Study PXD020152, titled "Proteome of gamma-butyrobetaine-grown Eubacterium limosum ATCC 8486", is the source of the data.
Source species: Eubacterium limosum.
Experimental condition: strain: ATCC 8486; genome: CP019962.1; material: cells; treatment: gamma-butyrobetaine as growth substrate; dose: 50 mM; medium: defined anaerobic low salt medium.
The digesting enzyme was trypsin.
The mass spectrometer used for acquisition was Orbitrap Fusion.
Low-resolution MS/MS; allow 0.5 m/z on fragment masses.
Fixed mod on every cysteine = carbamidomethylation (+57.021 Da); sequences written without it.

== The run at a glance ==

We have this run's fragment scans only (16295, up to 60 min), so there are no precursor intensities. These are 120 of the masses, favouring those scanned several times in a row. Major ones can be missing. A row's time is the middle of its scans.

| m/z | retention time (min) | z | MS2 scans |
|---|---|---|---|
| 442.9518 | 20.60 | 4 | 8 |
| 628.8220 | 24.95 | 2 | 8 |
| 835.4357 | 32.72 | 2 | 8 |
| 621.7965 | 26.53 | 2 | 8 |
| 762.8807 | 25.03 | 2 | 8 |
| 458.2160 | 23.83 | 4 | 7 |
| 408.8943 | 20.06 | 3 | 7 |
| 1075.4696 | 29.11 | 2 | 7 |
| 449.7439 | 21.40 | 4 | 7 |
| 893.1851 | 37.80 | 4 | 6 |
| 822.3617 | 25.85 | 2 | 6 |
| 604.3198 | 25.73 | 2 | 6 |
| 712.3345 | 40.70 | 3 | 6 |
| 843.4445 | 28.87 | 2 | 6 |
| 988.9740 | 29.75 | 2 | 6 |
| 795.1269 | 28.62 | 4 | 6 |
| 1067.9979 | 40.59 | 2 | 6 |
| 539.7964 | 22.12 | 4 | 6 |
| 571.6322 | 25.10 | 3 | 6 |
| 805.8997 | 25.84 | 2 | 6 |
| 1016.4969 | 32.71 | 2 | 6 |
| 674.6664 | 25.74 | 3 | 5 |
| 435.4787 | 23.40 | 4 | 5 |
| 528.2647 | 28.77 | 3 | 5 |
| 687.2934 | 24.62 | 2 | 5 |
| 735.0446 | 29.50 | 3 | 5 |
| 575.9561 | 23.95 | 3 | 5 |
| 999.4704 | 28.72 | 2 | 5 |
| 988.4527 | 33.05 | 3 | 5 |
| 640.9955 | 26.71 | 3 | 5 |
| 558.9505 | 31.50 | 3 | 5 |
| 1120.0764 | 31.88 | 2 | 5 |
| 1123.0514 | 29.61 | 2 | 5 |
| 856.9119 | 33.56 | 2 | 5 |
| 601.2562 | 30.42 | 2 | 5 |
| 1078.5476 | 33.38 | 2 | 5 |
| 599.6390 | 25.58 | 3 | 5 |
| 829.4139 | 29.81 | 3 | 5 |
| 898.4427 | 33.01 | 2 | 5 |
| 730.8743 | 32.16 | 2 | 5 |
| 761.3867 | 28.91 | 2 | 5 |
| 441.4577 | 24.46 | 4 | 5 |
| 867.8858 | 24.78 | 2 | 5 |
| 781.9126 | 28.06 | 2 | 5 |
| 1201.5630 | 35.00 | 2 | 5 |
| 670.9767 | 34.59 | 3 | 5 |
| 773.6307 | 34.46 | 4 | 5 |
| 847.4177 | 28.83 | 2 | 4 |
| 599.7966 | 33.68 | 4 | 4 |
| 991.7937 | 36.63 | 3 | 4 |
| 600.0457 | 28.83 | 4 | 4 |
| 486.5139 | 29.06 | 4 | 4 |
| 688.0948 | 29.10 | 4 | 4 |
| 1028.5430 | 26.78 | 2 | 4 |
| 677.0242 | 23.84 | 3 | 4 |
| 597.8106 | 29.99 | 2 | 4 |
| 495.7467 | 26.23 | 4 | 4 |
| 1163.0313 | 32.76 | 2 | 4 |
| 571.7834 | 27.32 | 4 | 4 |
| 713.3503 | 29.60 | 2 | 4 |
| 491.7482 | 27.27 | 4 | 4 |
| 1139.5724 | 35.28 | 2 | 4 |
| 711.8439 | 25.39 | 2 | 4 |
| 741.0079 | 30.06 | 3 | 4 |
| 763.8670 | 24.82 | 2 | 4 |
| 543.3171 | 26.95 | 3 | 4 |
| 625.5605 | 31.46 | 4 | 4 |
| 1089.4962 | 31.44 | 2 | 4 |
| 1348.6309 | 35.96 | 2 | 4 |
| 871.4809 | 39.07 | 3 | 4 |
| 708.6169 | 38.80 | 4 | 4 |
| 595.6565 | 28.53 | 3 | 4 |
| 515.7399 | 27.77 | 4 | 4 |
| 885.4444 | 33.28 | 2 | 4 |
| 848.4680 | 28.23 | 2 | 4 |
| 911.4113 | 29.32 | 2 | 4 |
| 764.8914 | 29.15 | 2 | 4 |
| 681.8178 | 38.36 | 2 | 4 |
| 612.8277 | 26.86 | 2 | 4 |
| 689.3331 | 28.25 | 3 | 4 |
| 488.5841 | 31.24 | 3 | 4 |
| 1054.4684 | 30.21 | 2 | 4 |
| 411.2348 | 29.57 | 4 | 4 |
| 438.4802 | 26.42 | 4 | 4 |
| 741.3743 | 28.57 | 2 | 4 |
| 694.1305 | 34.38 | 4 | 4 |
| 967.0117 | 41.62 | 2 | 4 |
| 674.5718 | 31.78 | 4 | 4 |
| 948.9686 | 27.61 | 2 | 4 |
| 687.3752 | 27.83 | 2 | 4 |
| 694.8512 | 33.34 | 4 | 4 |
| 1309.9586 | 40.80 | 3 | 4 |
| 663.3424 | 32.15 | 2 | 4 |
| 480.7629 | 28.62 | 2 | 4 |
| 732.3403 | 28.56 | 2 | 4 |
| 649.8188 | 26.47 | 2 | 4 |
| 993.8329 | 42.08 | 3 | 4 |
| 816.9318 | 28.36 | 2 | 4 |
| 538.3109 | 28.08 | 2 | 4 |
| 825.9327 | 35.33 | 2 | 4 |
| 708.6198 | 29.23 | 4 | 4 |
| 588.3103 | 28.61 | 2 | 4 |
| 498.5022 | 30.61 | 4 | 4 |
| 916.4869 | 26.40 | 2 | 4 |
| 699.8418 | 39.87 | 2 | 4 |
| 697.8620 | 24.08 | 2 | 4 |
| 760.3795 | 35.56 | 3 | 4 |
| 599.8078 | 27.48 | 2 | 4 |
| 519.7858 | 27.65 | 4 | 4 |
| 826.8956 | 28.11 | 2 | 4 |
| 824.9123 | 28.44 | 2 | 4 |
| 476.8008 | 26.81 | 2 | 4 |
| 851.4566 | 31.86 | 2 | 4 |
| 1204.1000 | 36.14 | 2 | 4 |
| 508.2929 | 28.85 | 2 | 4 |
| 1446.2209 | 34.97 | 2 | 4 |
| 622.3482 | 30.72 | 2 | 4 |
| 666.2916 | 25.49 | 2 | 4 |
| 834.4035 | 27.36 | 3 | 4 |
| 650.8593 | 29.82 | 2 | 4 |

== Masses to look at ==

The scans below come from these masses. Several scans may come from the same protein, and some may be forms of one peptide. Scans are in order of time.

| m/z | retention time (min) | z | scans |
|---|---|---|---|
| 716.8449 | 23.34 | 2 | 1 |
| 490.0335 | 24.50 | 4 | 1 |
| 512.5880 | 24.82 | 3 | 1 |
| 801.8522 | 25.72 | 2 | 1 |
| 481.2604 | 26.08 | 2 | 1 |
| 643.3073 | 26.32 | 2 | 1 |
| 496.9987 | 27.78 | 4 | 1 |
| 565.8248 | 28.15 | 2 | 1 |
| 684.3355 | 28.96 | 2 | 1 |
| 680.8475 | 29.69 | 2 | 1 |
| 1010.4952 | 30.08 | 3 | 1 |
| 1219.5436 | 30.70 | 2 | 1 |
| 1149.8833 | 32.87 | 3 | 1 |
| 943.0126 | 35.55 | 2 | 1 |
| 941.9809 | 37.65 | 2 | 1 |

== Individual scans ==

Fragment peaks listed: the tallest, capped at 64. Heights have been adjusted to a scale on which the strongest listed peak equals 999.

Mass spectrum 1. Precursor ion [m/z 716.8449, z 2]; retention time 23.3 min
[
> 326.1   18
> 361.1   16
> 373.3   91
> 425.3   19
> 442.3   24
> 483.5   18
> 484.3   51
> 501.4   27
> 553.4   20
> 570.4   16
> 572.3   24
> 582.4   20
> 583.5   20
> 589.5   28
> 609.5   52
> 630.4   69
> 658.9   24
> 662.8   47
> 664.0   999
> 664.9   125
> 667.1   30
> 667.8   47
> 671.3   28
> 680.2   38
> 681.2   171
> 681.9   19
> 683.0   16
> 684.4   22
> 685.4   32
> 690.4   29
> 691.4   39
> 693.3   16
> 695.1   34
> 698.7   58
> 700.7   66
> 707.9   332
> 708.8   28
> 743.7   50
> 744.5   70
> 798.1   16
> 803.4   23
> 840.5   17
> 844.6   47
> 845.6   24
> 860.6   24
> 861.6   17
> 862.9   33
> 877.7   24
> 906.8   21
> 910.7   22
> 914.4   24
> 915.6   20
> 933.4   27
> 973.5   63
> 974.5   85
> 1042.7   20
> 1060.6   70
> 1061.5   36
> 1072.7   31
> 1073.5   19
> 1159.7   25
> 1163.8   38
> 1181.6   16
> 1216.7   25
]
Best match: TDGSVETLEQPEK (secure, 99%)
Protein: Phosphoglucosamine mutase (glmM, A0AAC9QWW3)
Fragment matches: y3+ 373.3, b5-H2O+ 442.3, y4-NH3+ 484.3, y4+ 501.4, y5+ 630.4, b7+ 690.4, p-H2O++ 707.9, b8+ 803.4, y7+ 844.6, y7+ isotope 845.6, y8+ 973.5, b10+ 1060.6, b10+ isotope 1061.5, y9+ 1072.7, y9+ isotope 1073.5, y10+ 1159.7, y11+ 1216.7

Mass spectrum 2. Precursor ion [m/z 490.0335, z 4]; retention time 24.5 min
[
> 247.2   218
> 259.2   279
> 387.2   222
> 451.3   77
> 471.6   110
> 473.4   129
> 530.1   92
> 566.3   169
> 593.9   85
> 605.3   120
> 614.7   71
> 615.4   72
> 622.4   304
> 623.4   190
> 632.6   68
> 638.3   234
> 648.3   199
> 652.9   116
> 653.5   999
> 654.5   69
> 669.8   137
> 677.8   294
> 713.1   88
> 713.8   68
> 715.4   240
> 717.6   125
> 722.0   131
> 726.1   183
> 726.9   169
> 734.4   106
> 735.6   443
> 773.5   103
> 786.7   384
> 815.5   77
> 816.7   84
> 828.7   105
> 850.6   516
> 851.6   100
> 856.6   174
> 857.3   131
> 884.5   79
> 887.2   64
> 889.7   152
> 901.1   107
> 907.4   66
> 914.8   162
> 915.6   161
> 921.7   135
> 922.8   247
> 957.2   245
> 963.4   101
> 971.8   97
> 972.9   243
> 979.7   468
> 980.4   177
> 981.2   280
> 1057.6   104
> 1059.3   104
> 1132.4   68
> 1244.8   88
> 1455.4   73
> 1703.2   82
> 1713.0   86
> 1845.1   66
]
Best match: no peptide assigned

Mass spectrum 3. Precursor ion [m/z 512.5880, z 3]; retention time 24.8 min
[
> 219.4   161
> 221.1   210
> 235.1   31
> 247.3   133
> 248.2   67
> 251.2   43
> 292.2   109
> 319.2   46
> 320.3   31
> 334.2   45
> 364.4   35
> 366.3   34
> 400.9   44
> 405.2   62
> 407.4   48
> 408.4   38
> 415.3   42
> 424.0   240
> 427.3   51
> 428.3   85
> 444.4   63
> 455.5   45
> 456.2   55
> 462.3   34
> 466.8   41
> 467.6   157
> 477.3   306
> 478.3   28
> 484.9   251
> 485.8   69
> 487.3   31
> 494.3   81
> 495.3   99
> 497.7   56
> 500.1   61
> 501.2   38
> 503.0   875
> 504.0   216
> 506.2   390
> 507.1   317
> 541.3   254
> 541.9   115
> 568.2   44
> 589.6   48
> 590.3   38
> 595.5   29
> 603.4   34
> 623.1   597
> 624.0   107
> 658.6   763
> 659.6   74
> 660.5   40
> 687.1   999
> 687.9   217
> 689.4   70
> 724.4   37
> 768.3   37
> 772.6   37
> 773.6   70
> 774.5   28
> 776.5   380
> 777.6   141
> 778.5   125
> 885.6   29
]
Best match: YGAYILSEGSHNPK (secure, 99%)
Protein: Phosphoglucosamine mutase (glmM, A0AAC9QWW3)
Fragment matches: b2+ 221.1, b3+ 292.2, y8++ 428.3, y4-H2O+ 477.3, y9++ 484.9, y4+ 495.3, y10++ 541.3, b5+ 568.2, y11++ 623.1, y12++ 658.6, y13++ 687.1

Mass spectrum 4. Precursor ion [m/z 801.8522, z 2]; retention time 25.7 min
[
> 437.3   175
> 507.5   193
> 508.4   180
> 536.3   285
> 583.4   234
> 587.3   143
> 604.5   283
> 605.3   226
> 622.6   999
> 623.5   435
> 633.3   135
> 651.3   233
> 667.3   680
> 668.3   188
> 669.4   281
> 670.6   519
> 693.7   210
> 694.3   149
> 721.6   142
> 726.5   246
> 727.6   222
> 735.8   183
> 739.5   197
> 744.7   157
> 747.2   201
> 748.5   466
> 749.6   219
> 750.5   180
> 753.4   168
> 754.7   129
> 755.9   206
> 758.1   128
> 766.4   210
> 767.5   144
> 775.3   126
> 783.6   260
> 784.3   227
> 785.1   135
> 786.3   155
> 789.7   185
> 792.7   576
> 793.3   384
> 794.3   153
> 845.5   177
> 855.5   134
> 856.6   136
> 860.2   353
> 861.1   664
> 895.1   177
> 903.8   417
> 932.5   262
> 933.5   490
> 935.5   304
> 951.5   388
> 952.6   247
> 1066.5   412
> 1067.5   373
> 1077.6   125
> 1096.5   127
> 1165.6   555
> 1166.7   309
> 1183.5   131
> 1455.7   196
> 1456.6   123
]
Best match: DTGYVDGQVCSCLK as its M+1 isotope (secure, 99%)
Protein: AAA+ ATPase domain-containing protein (B2M23_03930, A0AAC9QSE5)
Fragment matches: b4+ 437.3, b5+ 536.3, y10++ 583.4, b6-H2O+ 633.3, b6+ 651.3, y5+ 667.3, y5+ isotope 668.3, y6+ 766.4, p-H2O++ 792.7, b9+ 935.5, y8+ 951.5, y8+ isotope 952.6, y9+ 1066.5, y10+ 1165.6, y10+ isotope 1166.7, b13+ 1455.7, b13+ isotope 1456.6

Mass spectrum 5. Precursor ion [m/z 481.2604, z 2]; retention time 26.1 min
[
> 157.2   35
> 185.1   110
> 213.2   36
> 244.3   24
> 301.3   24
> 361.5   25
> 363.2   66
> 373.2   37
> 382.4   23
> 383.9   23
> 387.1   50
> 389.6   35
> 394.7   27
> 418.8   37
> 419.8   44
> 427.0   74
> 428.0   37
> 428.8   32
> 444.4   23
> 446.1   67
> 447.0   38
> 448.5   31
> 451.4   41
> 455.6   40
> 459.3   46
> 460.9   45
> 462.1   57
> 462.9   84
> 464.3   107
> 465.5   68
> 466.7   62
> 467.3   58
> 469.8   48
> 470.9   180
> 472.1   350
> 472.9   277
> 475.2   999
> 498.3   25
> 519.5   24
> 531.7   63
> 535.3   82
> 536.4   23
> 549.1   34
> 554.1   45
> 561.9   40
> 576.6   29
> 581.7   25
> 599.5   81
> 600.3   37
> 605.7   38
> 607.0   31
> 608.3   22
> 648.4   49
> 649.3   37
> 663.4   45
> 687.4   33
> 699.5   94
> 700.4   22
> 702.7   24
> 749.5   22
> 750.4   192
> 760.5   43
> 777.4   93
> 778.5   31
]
Best match: AIELATGMR (secure, 99%)
Protein: Aldehyde:ferredoxin oxidoreductase (B2M23_04655, A0AAC9W1N6)
Fragment matches: b2+ 185.1, y3+ 363.2, y4+ 464.3, p-H2O++ 472.1, b5+ 498.3, y5+ 535.3, y5+ isotope 536.4, b6+ 599.5, b6+ isotope 600.3, y6+ 648.4, y7+ 777.4, y7+ isotope 778.5

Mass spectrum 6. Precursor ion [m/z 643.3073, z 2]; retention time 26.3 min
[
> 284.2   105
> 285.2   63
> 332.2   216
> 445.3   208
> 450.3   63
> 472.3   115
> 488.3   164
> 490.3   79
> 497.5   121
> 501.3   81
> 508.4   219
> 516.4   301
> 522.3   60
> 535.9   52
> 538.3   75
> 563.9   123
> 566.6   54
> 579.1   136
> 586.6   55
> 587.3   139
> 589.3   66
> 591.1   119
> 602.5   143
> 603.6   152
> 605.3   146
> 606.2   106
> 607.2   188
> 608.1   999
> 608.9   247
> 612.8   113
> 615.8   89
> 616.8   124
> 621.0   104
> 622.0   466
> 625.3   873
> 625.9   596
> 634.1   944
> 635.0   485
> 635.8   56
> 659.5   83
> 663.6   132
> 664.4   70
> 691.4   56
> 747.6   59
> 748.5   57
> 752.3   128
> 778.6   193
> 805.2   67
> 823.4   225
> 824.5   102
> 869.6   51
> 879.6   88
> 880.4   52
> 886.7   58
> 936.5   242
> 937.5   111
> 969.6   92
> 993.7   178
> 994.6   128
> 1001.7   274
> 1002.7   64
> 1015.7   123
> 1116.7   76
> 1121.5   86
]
Best match: EYGGTDFAINAK (secure, 99%)
Protein: Aldehyde:ferredoxin oxidoreductase (B2M23_04655, A0AAC9W1N6)
Fragment matches: y3+ or b3-H2O+ 332.2, y4+ 445.3, b5-H2O+ 490.3, y10++ 497.5, b5+ 508.4, y5+ 516.4, y11++ 579.1, b6-H2O+ 605.3, p-H2O++ 634.1, y6+ 663.6, y6+ isotope 664.4, b7-H2O+ 752.3, y7+ 778.6, b8-H2O+ 823.4, b8-H2O+ isotope 824.5, y8+ 879.6, y8+ isotope 880.4, y9+ or b9-H2O+ 936.5, y10+ 993.7, y10+ isotope 994.6, b11-H2O+ 1121.5

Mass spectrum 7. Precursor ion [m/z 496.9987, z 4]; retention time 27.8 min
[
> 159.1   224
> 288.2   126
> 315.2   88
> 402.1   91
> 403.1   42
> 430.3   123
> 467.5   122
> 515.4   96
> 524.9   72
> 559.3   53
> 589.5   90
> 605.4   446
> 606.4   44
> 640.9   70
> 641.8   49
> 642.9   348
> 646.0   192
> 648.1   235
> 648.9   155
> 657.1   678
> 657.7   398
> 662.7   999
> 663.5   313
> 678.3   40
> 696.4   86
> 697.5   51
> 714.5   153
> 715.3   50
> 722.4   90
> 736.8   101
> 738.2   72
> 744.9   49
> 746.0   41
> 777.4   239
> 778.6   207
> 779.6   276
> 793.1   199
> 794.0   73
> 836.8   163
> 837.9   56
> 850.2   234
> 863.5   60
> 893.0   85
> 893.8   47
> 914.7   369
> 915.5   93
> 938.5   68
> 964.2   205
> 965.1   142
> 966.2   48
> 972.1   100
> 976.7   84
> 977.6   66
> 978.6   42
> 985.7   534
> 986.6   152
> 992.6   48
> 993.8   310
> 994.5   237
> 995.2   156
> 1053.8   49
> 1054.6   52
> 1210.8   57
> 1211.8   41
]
Best match: none found

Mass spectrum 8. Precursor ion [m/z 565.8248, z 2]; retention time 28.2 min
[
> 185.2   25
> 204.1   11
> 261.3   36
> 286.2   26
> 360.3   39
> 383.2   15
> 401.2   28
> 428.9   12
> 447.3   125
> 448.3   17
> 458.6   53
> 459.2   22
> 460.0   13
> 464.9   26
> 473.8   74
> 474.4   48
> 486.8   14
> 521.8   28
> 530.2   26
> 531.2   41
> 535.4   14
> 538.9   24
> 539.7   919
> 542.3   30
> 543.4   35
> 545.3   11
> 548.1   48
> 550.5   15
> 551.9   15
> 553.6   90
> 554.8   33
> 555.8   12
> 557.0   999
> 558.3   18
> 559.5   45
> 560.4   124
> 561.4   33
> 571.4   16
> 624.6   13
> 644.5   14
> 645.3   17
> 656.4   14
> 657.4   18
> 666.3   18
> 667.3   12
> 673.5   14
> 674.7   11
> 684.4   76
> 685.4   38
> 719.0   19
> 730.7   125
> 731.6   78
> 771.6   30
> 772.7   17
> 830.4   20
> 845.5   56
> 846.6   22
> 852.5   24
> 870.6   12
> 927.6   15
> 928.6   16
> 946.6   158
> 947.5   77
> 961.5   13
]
Best match: ALTDGIISVGGK (secure, 99%)
Protein: Phosphoglucosamine mutase (glmM, A0AAC9QWW3)
Fragment matches: b2+ 185.2, y3+ 261.3, b3+ 286.2, y4+ 360.3, b4+ 401.2, y5+ 447.3, y5+ isotope 448.3, y10++ 473.8, y6-H2O+ 542.3, p-H2O++ 557.0, y6+ 560.4, y6+ isotope 561.4, b7+ 684.4, b7+ isotope 685.4, b8+ 771.6, b8+ isotope 772.7, y9+ 845.5, y9+ isotope 846.6, b9-H2O+ 852.5, y10+ 946.6, y10+ isotope 947.5

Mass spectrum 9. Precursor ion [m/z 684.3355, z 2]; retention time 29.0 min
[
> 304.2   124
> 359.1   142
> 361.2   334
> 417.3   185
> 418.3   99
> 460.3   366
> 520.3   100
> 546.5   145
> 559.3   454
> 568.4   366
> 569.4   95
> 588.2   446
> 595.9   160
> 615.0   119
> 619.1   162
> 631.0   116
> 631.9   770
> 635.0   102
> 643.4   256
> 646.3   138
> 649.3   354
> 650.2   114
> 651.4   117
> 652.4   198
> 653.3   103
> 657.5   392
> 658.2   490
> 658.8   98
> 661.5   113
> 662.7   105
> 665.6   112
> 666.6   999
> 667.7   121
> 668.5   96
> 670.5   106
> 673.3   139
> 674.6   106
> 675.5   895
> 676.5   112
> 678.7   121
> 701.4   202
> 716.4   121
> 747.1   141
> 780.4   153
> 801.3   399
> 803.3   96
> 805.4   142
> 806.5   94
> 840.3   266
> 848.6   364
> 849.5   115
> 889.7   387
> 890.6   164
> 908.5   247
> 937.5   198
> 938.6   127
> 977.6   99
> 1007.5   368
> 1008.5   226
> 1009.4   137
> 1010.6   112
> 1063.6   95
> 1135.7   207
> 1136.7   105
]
Best match: MTTGEFLQVGER (secure, 99%)
Protein: Aldehyde:ferredoxin oxidoreductase (B2M23_04655, A0AAC9W1N6)
Fragment matches: y2+ 304.2, y3+ 361.2, y4+ 460.3, b5+ 520.3, y10++ 568.4, y5+ 588.2, b6-H2O+ 649.3, b6-H2O+ isotope 650.2, p-H2O++ 675.5, y6+ 701.4, b7+ 780.4, y7+ 848.6, y7+ isotope 849.5, b8+ 908.5, y8+ 977.6, b9+ 1007.5, b9+ isotope 1008.5, y10+ 1135.7, y10+ isotope 1136.7

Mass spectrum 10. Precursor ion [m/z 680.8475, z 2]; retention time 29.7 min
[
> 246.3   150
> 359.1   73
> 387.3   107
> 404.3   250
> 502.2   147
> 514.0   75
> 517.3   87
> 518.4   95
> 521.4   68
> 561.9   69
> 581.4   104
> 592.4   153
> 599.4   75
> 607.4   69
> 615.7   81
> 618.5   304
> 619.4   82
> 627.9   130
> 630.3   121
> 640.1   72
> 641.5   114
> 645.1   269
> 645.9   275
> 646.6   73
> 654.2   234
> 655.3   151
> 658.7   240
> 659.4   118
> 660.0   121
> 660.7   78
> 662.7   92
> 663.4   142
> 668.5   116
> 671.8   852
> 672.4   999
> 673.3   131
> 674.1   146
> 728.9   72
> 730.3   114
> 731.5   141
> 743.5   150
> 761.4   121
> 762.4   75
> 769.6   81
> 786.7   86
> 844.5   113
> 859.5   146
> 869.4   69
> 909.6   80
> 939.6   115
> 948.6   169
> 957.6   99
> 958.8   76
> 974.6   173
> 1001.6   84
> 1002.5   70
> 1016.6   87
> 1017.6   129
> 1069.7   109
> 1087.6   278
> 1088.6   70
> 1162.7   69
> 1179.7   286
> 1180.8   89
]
Best match: CIIDQLTINDR (secure, 99%)
Protein: Phosphoglucosamine mutase (glmM, A0AAC9QWW3)
Fragment matches: a2+ 246.3, b3+ 387.3, y3+ 404.3, b4+ 502.2, y4+ 517.3, y5+ 618.5, y5+ isotope 619.4, b5+ 630.3, p-H2O++ 671.8, y6+ 731.5, b6+ 743.5, b7+ 844.5, y7+ 859.5, b8-H2O+ 939.6, b8+ 957.6, b8+ isotope 958.8, y8+ 974.6, y9-H2O+ 1069.7, y9+ 1087.6, y9+ isotope 1088.6

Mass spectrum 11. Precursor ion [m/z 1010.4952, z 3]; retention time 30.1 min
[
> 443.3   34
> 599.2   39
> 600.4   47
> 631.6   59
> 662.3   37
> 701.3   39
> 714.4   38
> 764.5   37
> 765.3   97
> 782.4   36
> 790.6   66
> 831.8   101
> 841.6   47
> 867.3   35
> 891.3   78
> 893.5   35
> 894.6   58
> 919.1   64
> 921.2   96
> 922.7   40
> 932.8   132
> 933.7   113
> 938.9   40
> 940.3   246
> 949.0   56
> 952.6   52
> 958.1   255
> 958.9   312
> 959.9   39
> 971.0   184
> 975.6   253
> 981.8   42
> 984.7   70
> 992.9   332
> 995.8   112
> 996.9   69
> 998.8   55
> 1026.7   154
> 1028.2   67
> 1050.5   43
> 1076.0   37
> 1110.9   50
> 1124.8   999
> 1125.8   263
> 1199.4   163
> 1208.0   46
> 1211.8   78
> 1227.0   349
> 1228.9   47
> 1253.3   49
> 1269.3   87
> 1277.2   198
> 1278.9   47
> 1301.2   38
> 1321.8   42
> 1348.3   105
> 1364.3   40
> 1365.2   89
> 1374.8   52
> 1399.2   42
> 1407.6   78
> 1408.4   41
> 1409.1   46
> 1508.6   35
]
Best match: TNSSSTGFPVTVTNYDGTELTISQKPER (probable, 90%)
Protein: Fe/B12 periplasmic-binding domain-containing protein (B2M23_09725, A0AAC9QU63)
Fragment matches: b8-NH3+ 765.3, b8+ 782.4, y8+ 958.9, y8+ isotope 959.9, b19-H2O++ or y27-H2O+++ 971.0, y18++ 1026.7, y19++ 1076.0, y20++ 1124.8, y22++ 1227.0, y23++ 1277.2, y26++ 1407.6

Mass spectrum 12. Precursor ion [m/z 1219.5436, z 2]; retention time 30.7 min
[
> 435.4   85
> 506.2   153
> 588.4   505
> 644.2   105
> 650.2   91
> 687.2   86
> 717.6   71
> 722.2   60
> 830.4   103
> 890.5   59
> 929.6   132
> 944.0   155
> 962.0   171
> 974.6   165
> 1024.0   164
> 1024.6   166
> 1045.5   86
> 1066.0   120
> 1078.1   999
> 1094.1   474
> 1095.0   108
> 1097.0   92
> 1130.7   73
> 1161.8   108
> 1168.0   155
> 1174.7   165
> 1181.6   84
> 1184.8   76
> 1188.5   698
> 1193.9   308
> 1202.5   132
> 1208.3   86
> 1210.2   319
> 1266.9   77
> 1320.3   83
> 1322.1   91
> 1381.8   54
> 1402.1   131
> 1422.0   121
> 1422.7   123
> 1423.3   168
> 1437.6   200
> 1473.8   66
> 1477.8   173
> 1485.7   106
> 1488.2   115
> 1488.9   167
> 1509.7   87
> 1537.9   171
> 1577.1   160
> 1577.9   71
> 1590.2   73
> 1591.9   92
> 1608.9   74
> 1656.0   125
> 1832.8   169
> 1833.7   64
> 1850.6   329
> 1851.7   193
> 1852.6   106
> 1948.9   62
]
Best match: DLYNNEIVECDGSVEIPGDSGR (probable, 90%)
Protein: tRNA-specific adenosine deaminase (tadA, A0AAC9QYI6)
Fragment matches: b4+ 506.2, y6+ 588.4, y8+ 830.4, y9+ 929.6, y19++ 1024.0, y12+ 1188.5, p-H2O++ 1210.2, b12+ 1422.7, y14+ 1477.8, b13+ 1509.7, b14+ 1608.9, b16-H2O+ 1832.8, b16-H2O+ isotope 1833.7, b16+ 1850.6, b16+ isotope 1851.7

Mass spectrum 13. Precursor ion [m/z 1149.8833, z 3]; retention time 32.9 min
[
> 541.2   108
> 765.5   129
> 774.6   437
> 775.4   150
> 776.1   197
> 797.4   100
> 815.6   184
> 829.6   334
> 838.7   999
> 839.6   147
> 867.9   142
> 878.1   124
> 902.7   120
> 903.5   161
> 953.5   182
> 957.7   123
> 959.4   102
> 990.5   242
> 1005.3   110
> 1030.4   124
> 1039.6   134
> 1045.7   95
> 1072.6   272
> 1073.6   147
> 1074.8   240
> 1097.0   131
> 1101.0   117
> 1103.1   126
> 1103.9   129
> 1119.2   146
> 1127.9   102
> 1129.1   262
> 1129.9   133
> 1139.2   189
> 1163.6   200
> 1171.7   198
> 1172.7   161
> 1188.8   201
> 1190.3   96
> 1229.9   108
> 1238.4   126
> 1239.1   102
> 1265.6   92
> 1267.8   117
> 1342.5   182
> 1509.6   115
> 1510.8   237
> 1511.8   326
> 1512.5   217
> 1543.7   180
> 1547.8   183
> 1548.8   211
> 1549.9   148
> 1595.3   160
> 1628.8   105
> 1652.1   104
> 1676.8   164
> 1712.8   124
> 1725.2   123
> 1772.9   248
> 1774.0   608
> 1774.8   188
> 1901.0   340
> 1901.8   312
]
Best match: VLVDESCGLVVEEITEQPSSSQAEEQSAGEIK (probable, 90%)
Protein: tRNA-specific adenosine deaminase (tadA, A0AAC9QYI6)
Fragment matches: y15++ 774.6, y16-H2O++ 829.6, y16++ 838.7, b16-H2O++ 878.1, y18++ 953.5, y9+ 990.5, b10+ 1072.6, b10+ isotope 1073.6, y20++ 1074.8, y21++ 1139.2, b11+ 1171.7, b11+ isotope 1172.7, y22++ 1188.8, y23++ 1238.4, y15+ 1547.8, y15+ isotope 1548.8, b16+ 1772.9, b17+ 1901.0, b17+ isotope 1901.8

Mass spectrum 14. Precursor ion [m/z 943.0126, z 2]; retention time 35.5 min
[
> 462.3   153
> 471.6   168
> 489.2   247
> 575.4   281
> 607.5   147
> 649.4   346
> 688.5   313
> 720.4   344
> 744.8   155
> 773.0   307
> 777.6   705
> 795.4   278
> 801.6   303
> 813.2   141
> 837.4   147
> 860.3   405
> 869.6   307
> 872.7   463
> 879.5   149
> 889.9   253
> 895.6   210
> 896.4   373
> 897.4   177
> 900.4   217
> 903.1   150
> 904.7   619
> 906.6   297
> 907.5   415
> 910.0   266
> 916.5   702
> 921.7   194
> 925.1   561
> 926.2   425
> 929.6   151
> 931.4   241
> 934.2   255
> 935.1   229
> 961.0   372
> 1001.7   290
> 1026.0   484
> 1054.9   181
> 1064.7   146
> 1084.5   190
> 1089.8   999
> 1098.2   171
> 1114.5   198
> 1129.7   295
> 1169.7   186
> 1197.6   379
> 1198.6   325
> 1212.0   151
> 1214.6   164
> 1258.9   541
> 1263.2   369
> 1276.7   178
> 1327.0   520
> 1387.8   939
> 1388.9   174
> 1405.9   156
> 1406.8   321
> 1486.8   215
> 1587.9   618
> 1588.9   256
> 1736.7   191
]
Best match: TPVTVEEQEAIILDLSK (secure, 99%)
Protein: Fe/B12 periplasmic-binding domain-containing protein (B2M23_09725, A0AAC9QU63)
Fragment matches: y4+ 462.3, y5+ 575.4, y6+ 688.5, y7+ 801.6, y8+ 872.7, p-H2O++ 934.2, y9+ 1001.7, b10+ 1084.5, y10+ 1129.7, a11+ 1169.7, b11+ 1197.6, b11+ isotope 1198.6, y11+ 1258.9, y12+ 1387.8, y12+ isotope 1388.9, b13-H2O+ 1405.9, y13+ 1486.8, y14+ 1587.9, y14+ isotope 1588.9

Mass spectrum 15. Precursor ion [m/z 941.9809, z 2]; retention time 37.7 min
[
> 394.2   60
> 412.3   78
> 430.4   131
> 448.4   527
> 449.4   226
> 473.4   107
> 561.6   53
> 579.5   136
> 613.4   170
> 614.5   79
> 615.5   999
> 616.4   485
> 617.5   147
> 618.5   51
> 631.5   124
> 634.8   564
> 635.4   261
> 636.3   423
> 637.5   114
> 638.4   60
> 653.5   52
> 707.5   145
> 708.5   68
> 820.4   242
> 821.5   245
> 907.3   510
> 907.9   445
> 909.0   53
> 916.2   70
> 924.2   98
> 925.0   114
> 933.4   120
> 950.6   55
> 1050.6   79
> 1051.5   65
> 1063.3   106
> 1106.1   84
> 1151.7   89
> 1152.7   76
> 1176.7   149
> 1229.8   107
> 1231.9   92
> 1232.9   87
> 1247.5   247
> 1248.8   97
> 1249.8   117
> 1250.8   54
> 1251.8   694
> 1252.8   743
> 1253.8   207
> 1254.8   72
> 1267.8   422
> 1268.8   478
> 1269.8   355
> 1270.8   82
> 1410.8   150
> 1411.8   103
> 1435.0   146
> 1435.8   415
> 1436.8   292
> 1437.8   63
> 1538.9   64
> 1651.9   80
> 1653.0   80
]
Best match: GVFGEELTTELAYQLGR (probable, 90%)
Protein: Phosphoglucosamine mutase (glmM, A0AAC9QWW3)
Fragment matches: y4+ 473.4, y5+ 636.3, y5+ isotope 637.5, y6+ 707.5, y6+ isotope 708.5, y7+ 820.4, y9+ 1050.6, y9+ isotope 1051.5, b10+ 1063.3, y10+ 1151.7, y10+ isotope 1152.7, b11+ 1176.7, b12+ 1247.5, b13+ 1410.8, b13+ isotope 1411.8, b14+ 1538.9, b15+ 1651.9, b15+ isotope 1653.0

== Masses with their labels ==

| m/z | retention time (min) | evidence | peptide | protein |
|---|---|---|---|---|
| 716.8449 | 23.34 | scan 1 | TDGSVETLEQPEK | glmM |
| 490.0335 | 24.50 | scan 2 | unassigned | - |
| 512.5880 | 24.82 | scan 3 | YGAYILSEGSHNPK | glmM |
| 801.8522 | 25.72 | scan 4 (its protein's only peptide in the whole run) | DTGYVDGQVCSCLK as its M+1 isotope | AAA+ ATPase domain-containing protein (A0AAC9QSE5) (rests on one peptide) |
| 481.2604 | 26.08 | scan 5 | AIELATGMR | Aldehyde:ferredoxin oxidoreductase (A0AAC9W1N6) |
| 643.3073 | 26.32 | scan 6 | EYGGTDFAINAK | Aldehyde:ferredoxin oxidoreductase (A0AAC9W1N6) |
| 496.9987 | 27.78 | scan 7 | unassigned | - |
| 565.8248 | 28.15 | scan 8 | ALTDGIISVGGK | glmM |
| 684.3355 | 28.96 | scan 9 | MTTGEFLQVGER | Aldehyde:ferredoxin oxidoreductase (A0AAC9W1N6) |
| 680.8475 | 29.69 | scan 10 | CIIDQLTINDR | glmM |
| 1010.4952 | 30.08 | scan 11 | TNSSSTGFPVTVTNYDGTELTISQKPER | Fe/B12 periplasmic-binding domain-containing protein (A0AAC9QU63) |
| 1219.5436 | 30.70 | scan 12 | DLYNNEIVECDGSVEIPGDSGR | tadA |
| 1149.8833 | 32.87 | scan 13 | VLVDESCGLVVEEITEQPSSSQAEEQSAGEIK | tadA |
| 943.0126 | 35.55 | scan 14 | TPVTVEEQEAIILDLSK | Fe/B12 periplasmic-binding domain-containing protein (A0AAC9QU63) |
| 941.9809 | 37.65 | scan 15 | GVFGEELTTELAYQLGR | glmM |

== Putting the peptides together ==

- Scans 1, 3, 8, 10 and 15: 5 peptides of Phosphoglucosamine mutase (glmM, A0AAC9QWW3). These scans cover residues 12-42, 59-70 and 130-153 of its 444 residues.
- Scans 5, 6 and 9: 3 peptides of Aldehyde:ferredoxin oxidoreductase (B2M23_04655, A0AAC9W1N6). These scans cover residues 393-404 and 537-557 of its 630 residues.
- Scans 11 and 14: 2 peptides of Fe/B12 periplasmic-binding domain-containing protein (B2M23_09725, A0AAC9QU63). These scans cover residues 37-64 and 152-168 of its 325 residues.
- Scans 12 and 13: 2 peptides of tRNA-specific adenosine deaminase (tadA, A0AAC9QYI6). These scans cover residues 414-467 of its 630 residues.